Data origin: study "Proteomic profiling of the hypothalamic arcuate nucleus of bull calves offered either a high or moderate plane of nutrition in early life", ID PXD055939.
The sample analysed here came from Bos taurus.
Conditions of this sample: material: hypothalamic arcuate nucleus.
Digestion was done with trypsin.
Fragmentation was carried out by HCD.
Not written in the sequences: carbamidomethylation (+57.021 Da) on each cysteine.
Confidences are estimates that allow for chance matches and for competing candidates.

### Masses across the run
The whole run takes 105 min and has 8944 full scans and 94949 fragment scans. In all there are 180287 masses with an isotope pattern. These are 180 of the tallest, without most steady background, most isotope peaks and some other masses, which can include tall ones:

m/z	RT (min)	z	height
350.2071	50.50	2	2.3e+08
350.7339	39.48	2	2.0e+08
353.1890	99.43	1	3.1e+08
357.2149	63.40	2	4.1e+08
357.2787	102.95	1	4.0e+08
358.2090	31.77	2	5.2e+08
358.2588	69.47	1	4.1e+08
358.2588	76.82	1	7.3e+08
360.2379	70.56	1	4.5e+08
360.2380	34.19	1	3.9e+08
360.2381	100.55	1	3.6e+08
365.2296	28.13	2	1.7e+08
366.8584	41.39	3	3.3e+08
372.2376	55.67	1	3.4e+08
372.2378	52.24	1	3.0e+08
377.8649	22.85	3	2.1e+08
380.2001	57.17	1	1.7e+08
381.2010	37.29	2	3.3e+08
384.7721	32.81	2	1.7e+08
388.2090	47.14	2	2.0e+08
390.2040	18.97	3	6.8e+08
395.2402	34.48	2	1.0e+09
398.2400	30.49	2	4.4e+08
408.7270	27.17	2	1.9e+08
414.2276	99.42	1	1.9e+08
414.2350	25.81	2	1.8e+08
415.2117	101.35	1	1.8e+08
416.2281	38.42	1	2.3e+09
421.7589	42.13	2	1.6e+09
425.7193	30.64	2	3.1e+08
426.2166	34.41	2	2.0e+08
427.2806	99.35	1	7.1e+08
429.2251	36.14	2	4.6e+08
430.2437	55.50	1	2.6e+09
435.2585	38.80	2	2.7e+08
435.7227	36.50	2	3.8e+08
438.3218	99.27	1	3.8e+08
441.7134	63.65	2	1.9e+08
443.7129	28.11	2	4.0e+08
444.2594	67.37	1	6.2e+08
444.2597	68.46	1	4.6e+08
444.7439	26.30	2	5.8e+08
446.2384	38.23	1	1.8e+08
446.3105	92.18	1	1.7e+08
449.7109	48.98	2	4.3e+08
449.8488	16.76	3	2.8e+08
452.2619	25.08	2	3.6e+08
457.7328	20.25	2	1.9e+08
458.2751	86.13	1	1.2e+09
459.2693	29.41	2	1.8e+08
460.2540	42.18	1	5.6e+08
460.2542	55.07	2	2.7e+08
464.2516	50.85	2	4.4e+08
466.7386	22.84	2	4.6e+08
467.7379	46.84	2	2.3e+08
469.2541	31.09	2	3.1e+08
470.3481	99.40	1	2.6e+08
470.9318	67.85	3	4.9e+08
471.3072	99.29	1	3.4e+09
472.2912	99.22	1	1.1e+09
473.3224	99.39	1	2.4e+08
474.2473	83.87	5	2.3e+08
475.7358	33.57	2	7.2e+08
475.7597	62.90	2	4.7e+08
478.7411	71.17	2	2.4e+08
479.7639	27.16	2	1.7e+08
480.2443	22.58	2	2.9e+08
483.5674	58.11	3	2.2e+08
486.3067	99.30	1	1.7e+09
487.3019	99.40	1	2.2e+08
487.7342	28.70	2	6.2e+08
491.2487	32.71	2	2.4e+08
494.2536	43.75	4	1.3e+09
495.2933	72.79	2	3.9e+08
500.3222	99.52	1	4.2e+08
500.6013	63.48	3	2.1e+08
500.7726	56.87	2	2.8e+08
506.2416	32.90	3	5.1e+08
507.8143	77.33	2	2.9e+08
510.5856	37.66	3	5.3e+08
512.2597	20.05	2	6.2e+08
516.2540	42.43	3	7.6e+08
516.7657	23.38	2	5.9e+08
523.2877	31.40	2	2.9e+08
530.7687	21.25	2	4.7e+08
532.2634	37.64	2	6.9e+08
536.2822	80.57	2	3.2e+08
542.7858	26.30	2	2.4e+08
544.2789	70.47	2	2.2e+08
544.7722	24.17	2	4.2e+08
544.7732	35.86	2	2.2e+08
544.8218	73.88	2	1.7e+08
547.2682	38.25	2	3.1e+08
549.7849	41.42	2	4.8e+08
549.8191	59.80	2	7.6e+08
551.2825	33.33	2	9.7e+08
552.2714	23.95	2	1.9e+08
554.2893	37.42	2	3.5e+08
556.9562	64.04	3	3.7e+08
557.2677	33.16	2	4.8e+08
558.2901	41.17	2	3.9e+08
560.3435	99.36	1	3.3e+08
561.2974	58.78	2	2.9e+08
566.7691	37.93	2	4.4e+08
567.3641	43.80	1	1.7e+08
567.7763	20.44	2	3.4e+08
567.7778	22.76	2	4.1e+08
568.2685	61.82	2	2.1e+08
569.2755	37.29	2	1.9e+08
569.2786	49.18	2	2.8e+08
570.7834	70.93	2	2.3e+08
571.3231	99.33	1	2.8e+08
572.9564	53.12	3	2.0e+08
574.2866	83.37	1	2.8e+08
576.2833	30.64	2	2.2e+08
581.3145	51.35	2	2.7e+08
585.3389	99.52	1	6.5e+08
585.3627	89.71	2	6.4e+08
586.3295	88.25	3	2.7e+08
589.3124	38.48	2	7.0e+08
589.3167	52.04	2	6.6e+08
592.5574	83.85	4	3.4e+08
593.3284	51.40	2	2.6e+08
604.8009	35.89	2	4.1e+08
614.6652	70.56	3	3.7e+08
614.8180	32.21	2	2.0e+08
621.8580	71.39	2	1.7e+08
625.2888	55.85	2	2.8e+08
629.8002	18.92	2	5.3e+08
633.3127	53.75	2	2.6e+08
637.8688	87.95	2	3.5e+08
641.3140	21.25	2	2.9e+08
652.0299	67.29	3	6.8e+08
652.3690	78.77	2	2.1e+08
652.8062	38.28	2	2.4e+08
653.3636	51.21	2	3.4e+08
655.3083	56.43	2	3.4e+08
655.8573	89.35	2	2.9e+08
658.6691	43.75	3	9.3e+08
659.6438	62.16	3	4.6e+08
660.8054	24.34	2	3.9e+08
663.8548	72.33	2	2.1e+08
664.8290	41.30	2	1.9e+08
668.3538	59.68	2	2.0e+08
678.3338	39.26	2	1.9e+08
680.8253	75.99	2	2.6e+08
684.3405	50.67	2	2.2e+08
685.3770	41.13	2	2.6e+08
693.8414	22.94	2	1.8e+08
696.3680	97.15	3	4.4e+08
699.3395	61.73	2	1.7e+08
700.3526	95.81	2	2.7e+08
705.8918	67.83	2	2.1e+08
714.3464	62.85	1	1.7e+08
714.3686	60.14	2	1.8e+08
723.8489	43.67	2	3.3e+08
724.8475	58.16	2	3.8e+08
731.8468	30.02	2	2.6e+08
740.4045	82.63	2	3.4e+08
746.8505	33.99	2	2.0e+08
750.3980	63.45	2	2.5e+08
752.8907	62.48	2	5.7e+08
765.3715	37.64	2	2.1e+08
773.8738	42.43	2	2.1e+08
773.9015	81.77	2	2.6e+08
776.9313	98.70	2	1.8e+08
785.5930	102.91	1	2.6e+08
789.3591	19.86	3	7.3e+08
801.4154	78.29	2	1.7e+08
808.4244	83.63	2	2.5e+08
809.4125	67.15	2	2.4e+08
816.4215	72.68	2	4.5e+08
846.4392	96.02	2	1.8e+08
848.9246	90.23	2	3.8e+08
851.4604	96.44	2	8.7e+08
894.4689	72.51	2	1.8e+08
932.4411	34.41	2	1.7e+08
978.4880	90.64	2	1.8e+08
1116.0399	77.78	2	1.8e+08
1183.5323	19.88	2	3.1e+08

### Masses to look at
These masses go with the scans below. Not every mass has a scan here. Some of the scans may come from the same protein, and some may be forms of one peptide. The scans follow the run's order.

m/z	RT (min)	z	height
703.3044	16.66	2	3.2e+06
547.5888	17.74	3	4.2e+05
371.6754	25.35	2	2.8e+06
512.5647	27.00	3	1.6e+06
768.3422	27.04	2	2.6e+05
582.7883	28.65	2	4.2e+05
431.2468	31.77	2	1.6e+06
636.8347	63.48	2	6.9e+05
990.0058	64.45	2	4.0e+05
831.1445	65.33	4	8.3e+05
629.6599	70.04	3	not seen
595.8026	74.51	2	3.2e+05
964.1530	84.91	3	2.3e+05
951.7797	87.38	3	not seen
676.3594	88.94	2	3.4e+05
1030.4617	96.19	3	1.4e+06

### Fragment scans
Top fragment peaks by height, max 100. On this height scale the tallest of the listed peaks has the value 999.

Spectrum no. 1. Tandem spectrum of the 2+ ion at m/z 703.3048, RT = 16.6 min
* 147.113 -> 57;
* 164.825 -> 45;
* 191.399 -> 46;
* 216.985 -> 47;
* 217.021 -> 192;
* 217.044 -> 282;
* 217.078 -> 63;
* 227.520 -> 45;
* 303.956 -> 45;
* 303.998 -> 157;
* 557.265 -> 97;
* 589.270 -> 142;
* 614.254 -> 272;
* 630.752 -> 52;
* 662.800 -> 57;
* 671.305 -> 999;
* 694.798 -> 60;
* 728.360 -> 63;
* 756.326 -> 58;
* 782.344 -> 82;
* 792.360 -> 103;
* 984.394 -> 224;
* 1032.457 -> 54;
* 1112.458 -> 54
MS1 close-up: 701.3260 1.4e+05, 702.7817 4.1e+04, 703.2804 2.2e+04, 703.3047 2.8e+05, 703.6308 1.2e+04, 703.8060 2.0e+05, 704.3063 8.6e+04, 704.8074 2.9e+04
Best candidate: (+42.01)-ADNRDPASDQM(+15.99)K 99%
Protein: Catalase (CAT, P00432)
Explained peaks: 147.113 y1; 557.265 y10-CH4SO++; 589.270 y10++; 614.254 b5; 671.305 precursor-CH4SO++; 694.798 precursor-NH3++; 728.360 y7-CH4SO; 782.344 b7; 792.360 y7; 984.394 b9; 1112.458 b10

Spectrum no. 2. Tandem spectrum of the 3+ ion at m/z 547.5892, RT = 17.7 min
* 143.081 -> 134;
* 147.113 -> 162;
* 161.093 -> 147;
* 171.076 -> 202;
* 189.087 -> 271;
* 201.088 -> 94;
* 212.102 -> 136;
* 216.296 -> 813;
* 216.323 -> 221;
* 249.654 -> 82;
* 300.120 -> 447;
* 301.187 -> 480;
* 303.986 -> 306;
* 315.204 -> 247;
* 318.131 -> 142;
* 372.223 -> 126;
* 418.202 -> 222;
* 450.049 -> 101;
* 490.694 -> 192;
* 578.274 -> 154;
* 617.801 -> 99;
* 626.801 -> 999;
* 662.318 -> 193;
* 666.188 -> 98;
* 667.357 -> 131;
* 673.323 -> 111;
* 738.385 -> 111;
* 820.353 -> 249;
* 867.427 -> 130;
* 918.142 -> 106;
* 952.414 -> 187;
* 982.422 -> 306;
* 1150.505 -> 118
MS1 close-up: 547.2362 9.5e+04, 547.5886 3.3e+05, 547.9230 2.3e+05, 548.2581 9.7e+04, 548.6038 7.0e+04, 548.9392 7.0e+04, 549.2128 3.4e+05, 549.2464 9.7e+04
Best candidate: STEAPGGSSEAASHAPGK 99%
Protein: p125 (XPC, E1BDJ1)
Explained peaks: 143.081 int. AA; 147.113 y1; 161.093 a2; 171.076 b2-H2O; 189.087 b2; 201.088 int. EA; 212.102 int. PGG; 300.120 b3-H2O; 301.187 y3; 318.131 b3; 372.223 y4; 578.274 y13++; 617.801 y14-H2O++; 626.801 y14++; 662.318 y15++; 667.357 y7; 738.385 y8; 867.427 y9

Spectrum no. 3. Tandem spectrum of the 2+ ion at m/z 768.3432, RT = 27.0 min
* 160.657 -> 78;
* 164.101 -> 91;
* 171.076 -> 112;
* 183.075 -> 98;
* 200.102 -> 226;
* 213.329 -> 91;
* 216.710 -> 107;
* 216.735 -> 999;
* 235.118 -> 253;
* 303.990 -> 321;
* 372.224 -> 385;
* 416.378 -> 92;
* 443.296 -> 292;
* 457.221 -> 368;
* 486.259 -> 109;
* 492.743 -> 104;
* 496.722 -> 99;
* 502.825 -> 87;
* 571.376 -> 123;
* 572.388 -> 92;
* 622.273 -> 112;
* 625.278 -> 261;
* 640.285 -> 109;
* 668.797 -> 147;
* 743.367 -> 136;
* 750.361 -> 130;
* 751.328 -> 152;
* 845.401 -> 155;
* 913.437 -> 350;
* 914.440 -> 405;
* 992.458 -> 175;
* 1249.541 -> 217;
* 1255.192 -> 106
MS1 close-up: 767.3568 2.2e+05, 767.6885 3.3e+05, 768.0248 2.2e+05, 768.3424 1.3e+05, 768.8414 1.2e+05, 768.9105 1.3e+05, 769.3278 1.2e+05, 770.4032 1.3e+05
Best candidate: AQSPCFGDDDPAKK 90%
Protein: Secernin-1 (SCRN1, P83939)
Explained peaks: 183.075 b2-NH3; 200.102 b2; 443.296 y4; 625.278 y11++; 668.797 y12++; 845.401 y8; 992.458 y9; 1249.541 y11

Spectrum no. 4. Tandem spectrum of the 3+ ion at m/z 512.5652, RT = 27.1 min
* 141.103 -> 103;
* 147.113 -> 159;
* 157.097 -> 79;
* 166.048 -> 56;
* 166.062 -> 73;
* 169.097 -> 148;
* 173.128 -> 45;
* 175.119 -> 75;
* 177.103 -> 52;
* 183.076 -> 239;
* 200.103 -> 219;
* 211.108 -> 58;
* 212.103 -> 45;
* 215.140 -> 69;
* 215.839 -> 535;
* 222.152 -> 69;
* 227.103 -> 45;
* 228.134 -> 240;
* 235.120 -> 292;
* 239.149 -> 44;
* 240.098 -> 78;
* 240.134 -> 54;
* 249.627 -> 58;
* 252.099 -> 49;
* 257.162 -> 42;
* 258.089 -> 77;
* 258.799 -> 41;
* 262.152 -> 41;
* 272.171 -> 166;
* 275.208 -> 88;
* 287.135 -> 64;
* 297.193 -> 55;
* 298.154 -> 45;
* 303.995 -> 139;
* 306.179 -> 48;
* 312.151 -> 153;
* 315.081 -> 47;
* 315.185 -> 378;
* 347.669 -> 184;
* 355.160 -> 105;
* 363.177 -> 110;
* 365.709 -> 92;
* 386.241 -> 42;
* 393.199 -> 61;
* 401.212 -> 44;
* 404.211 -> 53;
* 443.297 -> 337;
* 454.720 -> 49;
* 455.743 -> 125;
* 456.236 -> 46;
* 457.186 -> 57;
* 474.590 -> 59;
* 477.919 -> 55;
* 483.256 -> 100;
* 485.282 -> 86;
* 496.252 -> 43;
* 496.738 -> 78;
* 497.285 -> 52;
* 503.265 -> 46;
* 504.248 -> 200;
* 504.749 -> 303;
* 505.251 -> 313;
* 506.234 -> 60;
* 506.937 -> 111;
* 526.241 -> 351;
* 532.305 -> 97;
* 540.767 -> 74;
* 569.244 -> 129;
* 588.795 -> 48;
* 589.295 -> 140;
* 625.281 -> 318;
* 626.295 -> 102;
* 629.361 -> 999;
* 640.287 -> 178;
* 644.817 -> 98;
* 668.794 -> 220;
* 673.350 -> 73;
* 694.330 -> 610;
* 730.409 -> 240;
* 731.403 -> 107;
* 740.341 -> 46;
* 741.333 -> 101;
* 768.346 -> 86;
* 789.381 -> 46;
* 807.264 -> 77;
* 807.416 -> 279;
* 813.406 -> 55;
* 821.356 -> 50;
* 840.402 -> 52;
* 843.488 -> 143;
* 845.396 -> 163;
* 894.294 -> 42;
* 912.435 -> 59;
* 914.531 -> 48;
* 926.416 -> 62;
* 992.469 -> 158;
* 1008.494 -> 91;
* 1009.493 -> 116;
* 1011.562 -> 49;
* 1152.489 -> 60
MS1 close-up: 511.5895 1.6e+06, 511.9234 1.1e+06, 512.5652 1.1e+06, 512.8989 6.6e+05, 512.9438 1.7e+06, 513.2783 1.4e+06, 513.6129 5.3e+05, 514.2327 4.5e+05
The same neutral mass as scan 3, in a different charge state and at about the same time. The peaks in common include that scan's b2, y4, y8, y9, y11++ and y12++.
Best candidate: AQSPCFGDDDPAKK 99%
Protein: Secernin-1 (SCRN1, P83939)
Explained peaks: 147.113 y1; 183.076 b2-NH3; 200.103 b2; 222.152 y4++; 275.208 y2; 287.135 b3; 443.297 y4; 496.738 y9++; 625.281 y11++; 668.794 y12++; 673.350 y6; 768.346 precursor++; 845.396 y8; 992.469 y9; 1152.489 y10

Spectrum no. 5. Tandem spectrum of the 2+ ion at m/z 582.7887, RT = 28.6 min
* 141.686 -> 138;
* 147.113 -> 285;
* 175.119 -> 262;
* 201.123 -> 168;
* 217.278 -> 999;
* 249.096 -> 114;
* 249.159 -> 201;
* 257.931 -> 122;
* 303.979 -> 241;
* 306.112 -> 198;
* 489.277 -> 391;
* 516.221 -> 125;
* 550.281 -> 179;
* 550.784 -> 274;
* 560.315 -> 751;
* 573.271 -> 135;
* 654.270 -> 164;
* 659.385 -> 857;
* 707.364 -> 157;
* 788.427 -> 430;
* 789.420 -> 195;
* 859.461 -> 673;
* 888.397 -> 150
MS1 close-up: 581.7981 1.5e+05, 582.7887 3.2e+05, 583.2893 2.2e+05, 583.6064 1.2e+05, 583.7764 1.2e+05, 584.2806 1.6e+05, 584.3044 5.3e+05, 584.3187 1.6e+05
Best candidate: ASM(+15.99)AEVAGGLSR 98%
Protein: Elastin microfibril interfacer 3 (EMILIN3, F1N2E4)
Explained peaks: 175.119 y1; 201.123 int. LS; 306.112 b3; 489.277 y5; 550.784 precursor-CH4SO++; 560.315 y6; 659.385 y7; 788.427 y8; 859.461 y9

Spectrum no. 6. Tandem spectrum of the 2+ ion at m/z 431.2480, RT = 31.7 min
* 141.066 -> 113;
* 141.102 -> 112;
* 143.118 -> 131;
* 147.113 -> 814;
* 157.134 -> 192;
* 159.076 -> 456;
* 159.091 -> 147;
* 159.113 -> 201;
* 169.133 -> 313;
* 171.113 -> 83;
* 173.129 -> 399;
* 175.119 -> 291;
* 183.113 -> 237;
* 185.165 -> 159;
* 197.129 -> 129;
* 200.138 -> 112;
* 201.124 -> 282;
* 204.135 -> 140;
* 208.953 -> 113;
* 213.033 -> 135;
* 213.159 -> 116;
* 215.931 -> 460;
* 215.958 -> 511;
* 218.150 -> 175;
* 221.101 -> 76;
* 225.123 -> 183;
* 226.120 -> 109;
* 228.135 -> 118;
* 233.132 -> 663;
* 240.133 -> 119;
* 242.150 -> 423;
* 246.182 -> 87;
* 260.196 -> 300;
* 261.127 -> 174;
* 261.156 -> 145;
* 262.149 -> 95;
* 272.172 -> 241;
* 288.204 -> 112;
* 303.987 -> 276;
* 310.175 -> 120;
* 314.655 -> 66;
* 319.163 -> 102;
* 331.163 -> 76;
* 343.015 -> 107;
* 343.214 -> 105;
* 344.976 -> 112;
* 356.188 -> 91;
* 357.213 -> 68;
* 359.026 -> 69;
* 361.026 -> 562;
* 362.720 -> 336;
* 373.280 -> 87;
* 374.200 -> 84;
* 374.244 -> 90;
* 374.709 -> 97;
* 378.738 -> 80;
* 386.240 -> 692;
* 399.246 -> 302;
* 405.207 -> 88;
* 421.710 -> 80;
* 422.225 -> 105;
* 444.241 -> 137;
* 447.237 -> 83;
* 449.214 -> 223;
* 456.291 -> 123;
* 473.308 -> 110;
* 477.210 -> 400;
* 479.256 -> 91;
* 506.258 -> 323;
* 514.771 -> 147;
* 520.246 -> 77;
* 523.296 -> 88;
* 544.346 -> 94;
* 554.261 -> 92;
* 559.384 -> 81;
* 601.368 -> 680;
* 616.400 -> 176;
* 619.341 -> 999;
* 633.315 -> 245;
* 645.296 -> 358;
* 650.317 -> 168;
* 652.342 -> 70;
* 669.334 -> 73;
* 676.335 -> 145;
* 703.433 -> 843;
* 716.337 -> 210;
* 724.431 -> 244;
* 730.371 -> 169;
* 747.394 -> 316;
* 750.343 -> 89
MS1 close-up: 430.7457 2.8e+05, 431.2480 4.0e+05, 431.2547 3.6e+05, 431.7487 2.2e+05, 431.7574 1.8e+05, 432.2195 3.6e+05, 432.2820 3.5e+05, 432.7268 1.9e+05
Best candidate: M(+15.99)LGAVQVK 90%; alternatively LQLTTER isolated at M+1 5%
More than one sequence is compatible with the scan.
Protein: Syntaxin-binding protein 6 (STXBP6, Q2YDL1)
Explained peaks under the best match: 147.113 y1; 197.129 b2-CH4SO; 233.132 a2; 246.182 y2; 261.127 b2; 357.213 y3-NH3; 374.244 y3; 399.246 precursor-CH4SO++; 473.308 y4; 544.346 y5; 601.368 y6

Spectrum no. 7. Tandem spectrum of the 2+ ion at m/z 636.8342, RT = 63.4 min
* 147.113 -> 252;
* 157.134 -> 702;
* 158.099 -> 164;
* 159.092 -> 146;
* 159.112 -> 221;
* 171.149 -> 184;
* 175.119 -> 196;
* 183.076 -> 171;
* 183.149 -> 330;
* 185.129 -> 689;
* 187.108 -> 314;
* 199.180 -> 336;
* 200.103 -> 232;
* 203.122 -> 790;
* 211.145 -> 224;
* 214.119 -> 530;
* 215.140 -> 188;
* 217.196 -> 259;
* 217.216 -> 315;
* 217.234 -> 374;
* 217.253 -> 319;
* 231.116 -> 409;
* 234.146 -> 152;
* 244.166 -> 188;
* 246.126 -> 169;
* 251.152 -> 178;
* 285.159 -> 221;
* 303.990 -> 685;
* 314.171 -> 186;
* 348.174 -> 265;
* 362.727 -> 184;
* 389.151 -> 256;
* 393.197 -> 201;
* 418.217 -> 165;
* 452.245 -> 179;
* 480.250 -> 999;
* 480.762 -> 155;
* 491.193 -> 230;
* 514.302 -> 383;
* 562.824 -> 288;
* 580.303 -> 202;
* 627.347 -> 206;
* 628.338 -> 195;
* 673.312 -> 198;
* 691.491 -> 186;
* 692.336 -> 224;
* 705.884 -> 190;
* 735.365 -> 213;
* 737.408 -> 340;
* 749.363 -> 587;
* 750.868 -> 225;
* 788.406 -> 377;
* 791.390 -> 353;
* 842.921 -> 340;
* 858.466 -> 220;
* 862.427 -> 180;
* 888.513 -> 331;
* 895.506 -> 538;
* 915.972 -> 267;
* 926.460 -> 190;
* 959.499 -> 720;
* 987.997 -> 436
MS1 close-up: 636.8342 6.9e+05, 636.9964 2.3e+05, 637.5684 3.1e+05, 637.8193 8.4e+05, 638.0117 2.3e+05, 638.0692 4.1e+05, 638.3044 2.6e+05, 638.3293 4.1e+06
Best candidate: ALEPLGGLEAM(+15.99)R 99%
Protein: DNA-3-methyladenine glycosylase II (MPG, F1MKN2)
Explained peaks: 157.134 a2; 175.119 y1; 185.129 b2; 314.171 b3; 393.197 y3; 480.250 y9++; 628.338 y6-CH4SO; 692.336 y6; 749.363 y7; 895.506 y9-CH4SO; 959.499 y9

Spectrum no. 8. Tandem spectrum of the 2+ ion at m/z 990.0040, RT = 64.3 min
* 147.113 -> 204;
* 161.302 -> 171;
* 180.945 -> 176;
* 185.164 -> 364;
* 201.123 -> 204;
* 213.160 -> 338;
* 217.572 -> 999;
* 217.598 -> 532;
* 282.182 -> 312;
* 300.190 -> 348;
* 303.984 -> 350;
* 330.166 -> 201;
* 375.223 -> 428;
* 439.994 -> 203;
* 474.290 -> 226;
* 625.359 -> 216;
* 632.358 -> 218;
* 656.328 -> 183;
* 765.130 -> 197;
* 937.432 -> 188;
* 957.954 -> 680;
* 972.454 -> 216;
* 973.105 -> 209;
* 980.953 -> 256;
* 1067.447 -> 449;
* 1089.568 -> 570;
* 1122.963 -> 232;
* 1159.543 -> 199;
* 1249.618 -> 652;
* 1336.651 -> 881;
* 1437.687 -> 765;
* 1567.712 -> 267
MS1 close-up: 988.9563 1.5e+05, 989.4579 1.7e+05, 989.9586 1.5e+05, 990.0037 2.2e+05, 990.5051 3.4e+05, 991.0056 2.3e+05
Best candidate: LVSLETSCTPGTTSAVLDK 99%
Protein: Elastin microfibril interfacer 3 (EMILIN3, F1N2E4)
Explained peaks: 147.113 y1; 185.164 a2; 201.123 int. SL; 213.160 b2; 282.182 b3-H2O; 300.190 b3; 330.166 int. SLE; 375.223 y3; 474.290 y4; 625.359 b6-H2O; 632.358 y6; 1089.568 y11; 1249.618 y12; 1336.651 y13; 1437.687 y14

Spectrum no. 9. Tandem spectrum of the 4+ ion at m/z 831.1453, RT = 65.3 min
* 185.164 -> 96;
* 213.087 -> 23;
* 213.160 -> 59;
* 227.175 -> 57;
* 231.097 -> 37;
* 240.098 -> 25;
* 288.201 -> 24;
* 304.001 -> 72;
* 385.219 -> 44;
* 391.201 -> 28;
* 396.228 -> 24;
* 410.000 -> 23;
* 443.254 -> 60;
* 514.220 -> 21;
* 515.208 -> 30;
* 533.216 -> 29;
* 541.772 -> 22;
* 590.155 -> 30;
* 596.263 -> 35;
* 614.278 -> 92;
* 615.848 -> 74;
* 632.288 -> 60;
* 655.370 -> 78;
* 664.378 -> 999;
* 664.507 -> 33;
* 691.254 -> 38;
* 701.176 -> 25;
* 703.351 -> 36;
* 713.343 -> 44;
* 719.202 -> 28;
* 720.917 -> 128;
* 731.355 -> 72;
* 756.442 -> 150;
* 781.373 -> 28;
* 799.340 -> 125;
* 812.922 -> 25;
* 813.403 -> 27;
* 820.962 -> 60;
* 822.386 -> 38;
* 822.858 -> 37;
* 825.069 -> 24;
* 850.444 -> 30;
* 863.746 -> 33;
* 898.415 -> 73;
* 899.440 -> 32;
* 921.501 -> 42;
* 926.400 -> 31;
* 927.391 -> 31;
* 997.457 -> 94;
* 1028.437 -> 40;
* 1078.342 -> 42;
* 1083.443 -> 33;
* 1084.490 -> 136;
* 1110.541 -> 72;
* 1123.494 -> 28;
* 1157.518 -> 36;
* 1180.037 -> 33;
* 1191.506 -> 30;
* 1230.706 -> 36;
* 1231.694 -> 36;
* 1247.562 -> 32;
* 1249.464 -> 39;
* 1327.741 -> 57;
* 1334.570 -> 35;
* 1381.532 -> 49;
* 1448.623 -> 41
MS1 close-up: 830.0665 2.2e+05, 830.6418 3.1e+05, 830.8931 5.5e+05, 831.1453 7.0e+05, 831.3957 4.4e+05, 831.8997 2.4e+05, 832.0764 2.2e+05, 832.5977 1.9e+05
Best candidate: unassigned

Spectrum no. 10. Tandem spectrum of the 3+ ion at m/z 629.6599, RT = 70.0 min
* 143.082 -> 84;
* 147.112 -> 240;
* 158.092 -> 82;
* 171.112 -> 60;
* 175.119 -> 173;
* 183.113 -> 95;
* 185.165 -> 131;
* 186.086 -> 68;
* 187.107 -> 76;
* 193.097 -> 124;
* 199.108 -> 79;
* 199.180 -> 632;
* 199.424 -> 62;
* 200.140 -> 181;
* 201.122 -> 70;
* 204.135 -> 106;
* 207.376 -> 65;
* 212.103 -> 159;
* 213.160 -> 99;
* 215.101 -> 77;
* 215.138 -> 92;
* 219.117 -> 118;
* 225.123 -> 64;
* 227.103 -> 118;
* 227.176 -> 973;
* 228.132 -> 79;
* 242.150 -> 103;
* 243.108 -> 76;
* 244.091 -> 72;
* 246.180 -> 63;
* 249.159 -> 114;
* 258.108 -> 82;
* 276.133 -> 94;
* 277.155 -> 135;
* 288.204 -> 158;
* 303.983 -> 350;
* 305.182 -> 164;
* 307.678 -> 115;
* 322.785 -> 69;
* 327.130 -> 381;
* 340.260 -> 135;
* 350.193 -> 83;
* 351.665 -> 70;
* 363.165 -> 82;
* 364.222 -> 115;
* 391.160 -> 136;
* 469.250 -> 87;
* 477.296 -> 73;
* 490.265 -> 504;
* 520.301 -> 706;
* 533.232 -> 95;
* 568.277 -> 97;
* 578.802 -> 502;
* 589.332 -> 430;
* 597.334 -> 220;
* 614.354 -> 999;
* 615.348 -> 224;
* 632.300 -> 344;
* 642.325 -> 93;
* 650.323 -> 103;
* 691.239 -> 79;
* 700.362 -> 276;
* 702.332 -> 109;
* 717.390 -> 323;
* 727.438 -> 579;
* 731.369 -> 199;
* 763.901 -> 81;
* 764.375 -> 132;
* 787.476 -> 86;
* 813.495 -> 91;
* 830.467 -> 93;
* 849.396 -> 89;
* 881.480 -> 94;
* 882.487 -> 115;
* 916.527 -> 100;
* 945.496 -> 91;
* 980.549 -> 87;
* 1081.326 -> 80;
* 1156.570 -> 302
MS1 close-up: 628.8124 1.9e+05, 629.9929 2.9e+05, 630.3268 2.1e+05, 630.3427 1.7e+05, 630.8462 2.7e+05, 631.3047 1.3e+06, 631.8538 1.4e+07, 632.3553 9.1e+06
Best candidate: AAVDAGFVPNDLQVGQTGK 99%
Protein: a variant or close relative of Electron transfer flavoprotein subunit alpha, mitochondrial (ETFA, Q2KJE4)
Explained peaks: 143.082 b2; 147.112 y1; 187.107 y2-NH3; 204.135 y2; 242.150 b3; 244.091 int. DAG; 276.133 int. AGF; 305.182 y3; 327.130 int. PND; 350.193 y7-H2O++; 391.160 int. DAGF; 490.265 y5; 568.277 int. PNDLQ; 578.802 y11++; 589.332 y6; 632.300 b7; 700.362 y7-NH3; 717.390 y7; 731.369 b8; 830.467 y8; 945.496 y9

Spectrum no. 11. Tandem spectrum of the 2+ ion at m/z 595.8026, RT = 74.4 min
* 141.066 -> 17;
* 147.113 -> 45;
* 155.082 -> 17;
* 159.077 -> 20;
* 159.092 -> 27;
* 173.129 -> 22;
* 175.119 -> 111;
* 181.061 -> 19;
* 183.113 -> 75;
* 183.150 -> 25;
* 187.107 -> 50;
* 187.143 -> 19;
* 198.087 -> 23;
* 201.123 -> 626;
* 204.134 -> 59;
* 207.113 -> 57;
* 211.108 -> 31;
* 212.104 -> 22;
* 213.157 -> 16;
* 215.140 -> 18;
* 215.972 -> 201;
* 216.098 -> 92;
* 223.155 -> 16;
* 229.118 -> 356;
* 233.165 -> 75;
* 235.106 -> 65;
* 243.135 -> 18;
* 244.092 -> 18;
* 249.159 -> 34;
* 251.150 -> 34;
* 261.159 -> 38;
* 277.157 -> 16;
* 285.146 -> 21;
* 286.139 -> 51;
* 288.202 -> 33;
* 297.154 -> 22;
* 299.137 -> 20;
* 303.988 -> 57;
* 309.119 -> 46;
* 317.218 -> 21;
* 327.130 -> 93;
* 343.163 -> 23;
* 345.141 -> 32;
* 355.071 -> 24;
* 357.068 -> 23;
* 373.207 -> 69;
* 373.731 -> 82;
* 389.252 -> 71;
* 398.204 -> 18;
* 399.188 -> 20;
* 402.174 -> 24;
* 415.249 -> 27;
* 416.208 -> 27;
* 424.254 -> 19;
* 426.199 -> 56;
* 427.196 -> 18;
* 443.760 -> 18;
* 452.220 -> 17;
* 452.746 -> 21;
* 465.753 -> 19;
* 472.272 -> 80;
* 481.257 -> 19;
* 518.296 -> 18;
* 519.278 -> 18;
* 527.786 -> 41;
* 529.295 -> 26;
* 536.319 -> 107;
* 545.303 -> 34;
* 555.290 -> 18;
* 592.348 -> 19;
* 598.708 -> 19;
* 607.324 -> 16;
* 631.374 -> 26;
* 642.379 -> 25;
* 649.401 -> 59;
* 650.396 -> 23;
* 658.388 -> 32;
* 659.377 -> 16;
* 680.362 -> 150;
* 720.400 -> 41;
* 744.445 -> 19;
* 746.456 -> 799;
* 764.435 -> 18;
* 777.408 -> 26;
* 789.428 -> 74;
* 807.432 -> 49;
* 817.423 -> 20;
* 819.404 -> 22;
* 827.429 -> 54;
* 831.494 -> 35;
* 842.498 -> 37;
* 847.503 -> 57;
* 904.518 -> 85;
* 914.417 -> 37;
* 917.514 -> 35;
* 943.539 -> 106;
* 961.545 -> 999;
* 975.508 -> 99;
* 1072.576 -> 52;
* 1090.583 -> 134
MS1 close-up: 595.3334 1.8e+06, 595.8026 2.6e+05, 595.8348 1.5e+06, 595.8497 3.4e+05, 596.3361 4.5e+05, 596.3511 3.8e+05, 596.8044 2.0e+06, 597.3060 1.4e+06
Best candidate: SQWMLEQLR 90%
Protein: Syntaxin-binding protein 6 (STXBP6, Q2YDL1)
Explained peaks: 159.092 imm W; 175.119 y1; 198.087 b2-H2O; 216.098 b2; 288.202 y2; 402.174 b3; 545.303 y4; 658.388 y5; 789.428 y6; 975.508 y7
Looks chimeric with: VEGGTPLFTLR, charge 2, m/z 595.33; its peaks: 229.118 b2; 286.139 b3; 343.163 b4; 389.252 y3; 536.319 y4; 649.401 y5; 746.456 y6; 847.503 y7; 904.518 y8; 961.545 y9; 1090.583 y10

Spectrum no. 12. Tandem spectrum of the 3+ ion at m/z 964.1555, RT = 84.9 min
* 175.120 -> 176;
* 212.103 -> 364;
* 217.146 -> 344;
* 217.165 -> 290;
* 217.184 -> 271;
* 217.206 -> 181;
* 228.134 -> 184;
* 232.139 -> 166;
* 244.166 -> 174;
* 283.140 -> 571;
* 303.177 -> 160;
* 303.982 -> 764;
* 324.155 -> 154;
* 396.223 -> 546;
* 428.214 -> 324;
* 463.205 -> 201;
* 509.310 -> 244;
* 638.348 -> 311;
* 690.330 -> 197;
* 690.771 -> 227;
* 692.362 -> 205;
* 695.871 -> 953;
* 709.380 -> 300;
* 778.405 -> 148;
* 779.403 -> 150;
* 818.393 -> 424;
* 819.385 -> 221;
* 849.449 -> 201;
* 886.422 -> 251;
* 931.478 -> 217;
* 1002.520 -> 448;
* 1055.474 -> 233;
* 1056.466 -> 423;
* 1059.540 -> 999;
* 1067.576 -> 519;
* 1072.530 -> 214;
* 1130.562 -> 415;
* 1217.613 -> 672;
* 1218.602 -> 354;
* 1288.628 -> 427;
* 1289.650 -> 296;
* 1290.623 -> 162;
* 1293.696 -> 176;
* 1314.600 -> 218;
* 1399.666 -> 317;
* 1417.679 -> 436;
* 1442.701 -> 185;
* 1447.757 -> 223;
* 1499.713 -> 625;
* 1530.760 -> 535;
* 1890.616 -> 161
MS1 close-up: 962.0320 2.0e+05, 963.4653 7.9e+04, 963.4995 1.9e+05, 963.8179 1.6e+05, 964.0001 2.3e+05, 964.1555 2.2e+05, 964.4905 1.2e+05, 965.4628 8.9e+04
Best candidate: DLARDESVWLEQGPPEPSEPAVVAAAR isolated at M+1 90%
Protein: DNA-3-methyladenine glycosylase II (MPG, F1MKN2)
Explained peaks: 175.120 y1; 283.140 int. QGP; 324.155 int. PPE; 428.214 int. LEQG; 509.310 int. PAVVAA; 638.348 y13-H2O++; 695.871 y14++; 779.403 y16-H2O++; 886.422 b8; 1002.520 y19++; 1055.474 b9-NH3; 1067.576 y11; 1217.613 y23++; 1293.696 y13; 1442.701 b12; 1447.757 y15; 1499.713 b13

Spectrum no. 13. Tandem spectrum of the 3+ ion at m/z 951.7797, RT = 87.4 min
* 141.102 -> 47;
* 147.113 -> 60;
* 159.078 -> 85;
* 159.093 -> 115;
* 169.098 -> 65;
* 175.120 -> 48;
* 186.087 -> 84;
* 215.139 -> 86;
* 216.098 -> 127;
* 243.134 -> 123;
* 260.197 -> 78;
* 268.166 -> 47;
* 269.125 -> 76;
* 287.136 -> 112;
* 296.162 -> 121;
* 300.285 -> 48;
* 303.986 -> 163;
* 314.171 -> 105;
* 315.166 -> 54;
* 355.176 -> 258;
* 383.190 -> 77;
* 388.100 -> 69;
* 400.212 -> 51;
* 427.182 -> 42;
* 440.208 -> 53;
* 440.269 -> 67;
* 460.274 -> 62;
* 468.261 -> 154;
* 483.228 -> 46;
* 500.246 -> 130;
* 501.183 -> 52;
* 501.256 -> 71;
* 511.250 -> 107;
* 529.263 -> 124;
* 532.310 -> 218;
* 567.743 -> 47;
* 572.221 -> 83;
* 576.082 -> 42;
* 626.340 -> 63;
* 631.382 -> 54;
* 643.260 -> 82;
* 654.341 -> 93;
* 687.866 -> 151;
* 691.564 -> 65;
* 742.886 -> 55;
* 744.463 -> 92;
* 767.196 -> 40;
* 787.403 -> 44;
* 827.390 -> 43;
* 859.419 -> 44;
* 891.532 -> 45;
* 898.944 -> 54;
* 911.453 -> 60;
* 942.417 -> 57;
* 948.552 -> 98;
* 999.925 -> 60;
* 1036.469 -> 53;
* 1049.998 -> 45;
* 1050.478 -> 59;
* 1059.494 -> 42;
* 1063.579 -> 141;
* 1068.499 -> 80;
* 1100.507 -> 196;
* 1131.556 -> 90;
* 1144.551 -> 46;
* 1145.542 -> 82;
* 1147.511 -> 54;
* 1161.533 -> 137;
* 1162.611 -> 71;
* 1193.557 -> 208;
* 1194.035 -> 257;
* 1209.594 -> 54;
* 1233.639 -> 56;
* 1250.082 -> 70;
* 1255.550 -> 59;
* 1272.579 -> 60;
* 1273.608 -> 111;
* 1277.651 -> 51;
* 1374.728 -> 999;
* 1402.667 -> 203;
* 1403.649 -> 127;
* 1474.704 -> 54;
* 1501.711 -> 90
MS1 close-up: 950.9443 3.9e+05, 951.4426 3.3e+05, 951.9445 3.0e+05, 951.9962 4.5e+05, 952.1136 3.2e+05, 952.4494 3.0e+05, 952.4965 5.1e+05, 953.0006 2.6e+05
Best candidate: PAWLWGAEM(+15.99)GANEHGVCIANEAINAR 90%
Protein: Secernin-1 (SCRN1, P83939)
Explained peaks: 141.102 a2; 159.093 imm W; 169.098 b2; 175.120 y1; 355.176 b3; 440.269 a4; 468.261 b4; 654.341 b5; 787.403 y7; 911.453 b8; 1036.469 y19++; 1068.499 y21-CH4SO++; 1100.507 y21++; 1131.556 y10; 1161.533 y22-CH4SO++; 1193.557 y22++; 1250.082 y23++

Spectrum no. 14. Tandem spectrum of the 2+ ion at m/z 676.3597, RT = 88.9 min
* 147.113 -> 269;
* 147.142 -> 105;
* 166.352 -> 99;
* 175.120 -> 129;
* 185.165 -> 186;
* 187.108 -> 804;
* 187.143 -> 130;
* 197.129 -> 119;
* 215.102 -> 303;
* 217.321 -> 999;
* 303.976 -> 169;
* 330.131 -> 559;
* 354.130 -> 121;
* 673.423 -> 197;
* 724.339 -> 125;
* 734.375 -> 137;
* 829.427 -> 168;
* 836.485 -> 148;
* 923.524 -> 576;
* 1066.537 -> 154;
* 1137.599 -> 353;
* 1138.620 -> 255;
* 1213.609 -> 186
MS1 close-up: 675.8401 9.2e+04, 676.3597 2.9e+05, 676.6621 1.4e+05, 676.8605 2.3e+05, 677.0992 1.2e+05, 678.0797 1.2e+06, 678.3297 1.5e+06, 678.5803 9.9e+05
Best candidate: DVDVSYLSNLVK 99%
Protein: p125 (XPC, E1BDJ1)
Explained peaks: 147.113 y1; 187.108 a2; 215.102 b2; 330.131 b3; 673.423 y6; 836.485 y7; 923.524 y8; 1137.599 y10

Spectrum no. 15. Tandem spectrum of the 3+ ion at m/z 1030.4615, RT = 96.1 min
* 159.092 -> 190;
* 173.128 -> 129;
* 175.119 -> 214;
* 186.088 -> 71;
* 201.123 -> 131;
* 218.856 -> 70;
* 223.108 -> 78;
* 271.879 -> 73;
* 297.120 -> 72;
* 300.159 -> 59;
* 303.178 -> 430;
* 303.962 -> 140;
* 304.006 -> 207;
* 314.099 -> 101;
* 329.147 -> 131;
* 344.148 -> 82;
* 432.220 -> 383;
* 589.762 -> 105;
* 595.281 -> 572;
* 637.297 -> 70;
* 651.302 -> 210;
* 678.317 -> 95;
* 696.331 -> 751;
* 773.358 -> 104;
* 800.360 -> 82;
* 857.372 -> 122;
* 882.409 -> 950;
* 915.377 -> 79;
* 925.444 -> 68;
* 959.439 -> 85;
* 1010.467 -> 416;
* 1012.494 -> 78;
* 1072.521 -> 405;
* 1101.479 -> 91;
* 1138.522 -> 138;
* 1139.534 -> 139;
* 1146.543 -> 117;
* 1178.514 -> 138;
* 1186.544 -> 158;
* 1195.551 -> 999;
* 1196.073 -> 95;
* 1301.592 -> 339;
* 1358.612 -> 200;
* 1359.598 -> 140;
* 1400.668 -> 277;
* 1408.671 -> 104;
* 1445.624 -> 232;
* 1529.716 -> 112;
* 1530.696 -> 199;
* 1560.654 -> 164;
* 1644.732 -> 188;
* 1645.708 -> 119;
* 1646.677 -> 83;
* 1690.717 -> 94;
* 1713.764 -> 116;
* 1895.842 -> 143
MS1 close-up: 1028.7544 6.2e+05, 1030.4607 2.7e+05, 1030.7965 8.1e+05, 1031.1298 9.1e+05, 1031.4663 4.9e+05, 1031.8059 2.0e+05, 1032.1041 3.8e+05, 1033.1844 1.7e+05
Best candidate: VTWDDRWINDVEDSYGQQWTYEQR 99%
Protein: Sodium/potassium-transporting ATPase subunit alpha-1 (ATP1A1, Q08DA1)
Explained peaks: 159.092 imm W; 173.128 a2; 175.119 y1; 186.088 int. GQ; 201.123 b2; 303.178 y2; 329.147 int. NDV; 344.148 int. DVE; 432.220 y3; 589.762 y9-NH3++; 595.281 y4; 651.302 b10++; 678.317 y5-H2O; 696.331 y5; 773.358 b6; 857.372 b14-H2O++; 882.409 y6; 959.439 b7; 1010.467 y7; 1072.521 b8; 1138.522 y8; 1139.534 y8 isotope; 1178.514 y9-NH3; 1195.551 y9; 1301.592 b10; 1358.612 y10; 1400.668 b11; 1529.716 b12; 1560.654 y12; 1644.732 b13; 1713.764 b14-H2O

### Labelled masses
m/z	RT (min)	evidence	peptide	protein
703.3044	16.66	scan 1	(+42.01)-ADNRDPASDQM(+15.99)K	CAT
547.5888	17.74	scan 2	STEAPGGSSEAASHAPGK	XPC
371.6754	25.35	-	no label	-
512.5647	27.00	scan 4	AQSPCFGDDDPAKK	SCRN1
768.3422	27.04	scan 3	AQSPCFGDDDPAKK	SCRN1
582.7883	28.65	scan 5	ASM(+15.99)AEVAGGLSR	EMILIN3
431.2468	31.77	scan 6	M(+15.99)LGAVQVK	STXBP6
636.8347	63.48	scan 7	ALEPLGGLEAM(+15.99)R	MPG
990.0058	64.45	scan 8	LVSLETSCTPGTTSAVLDK	EMILIN3
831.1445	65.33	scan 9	no label	-
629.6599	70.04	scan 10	AAVDAGFVPNDLQVGQTGK	a variant or close relative of ETFA
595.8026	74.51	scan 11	SQWMLEQLR	STXBP6
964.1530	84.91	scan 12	DLARDESVWLEQGPPEPSEPAVVAAAR isolated at M+1	MPG
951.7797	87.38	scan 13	PAWLWGAEM(+15.99)GANEHGVCIANEAINAR	SCRN1
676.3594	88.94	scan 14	DVDVSYLSNLVK	XPC
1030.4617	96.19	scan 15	VTWDDRWINDVEDSYGQQWTYEQR	ATP1A1

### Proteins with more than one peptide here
- Scans 2 and 14: 2 peptides of p125 (XPC, E1BDJ1). These scans cover residues 241-252 and 332-349 of its 928 residues.
- Scans 3, 4 and 13: 2 peptides of Secernin-1 (SCRN1, P83939). These scans cover residues 73-98 and 320-333 of its 414 residues.
- Scans 5 and 8: 2 peptides of Elastin microfibril interfacer 3 (EMILIN3, F1N2E4). These scans cover residues 638-656 and 787-798 of its 890 residues.
- Scans 6 and 11: 2 peptides of Syntaxin-binding protein 6 (STXBP6, Q2YDL1). These scans cover residues 19-26 and 78-86 of its 210 residues.
- Scans 7 and 12: 2 peptides of DNA-3-methyladenine glycosylase II (MPG, F1MKN2). These scans cover residues 160-171 and 212-238 of its 285 residues.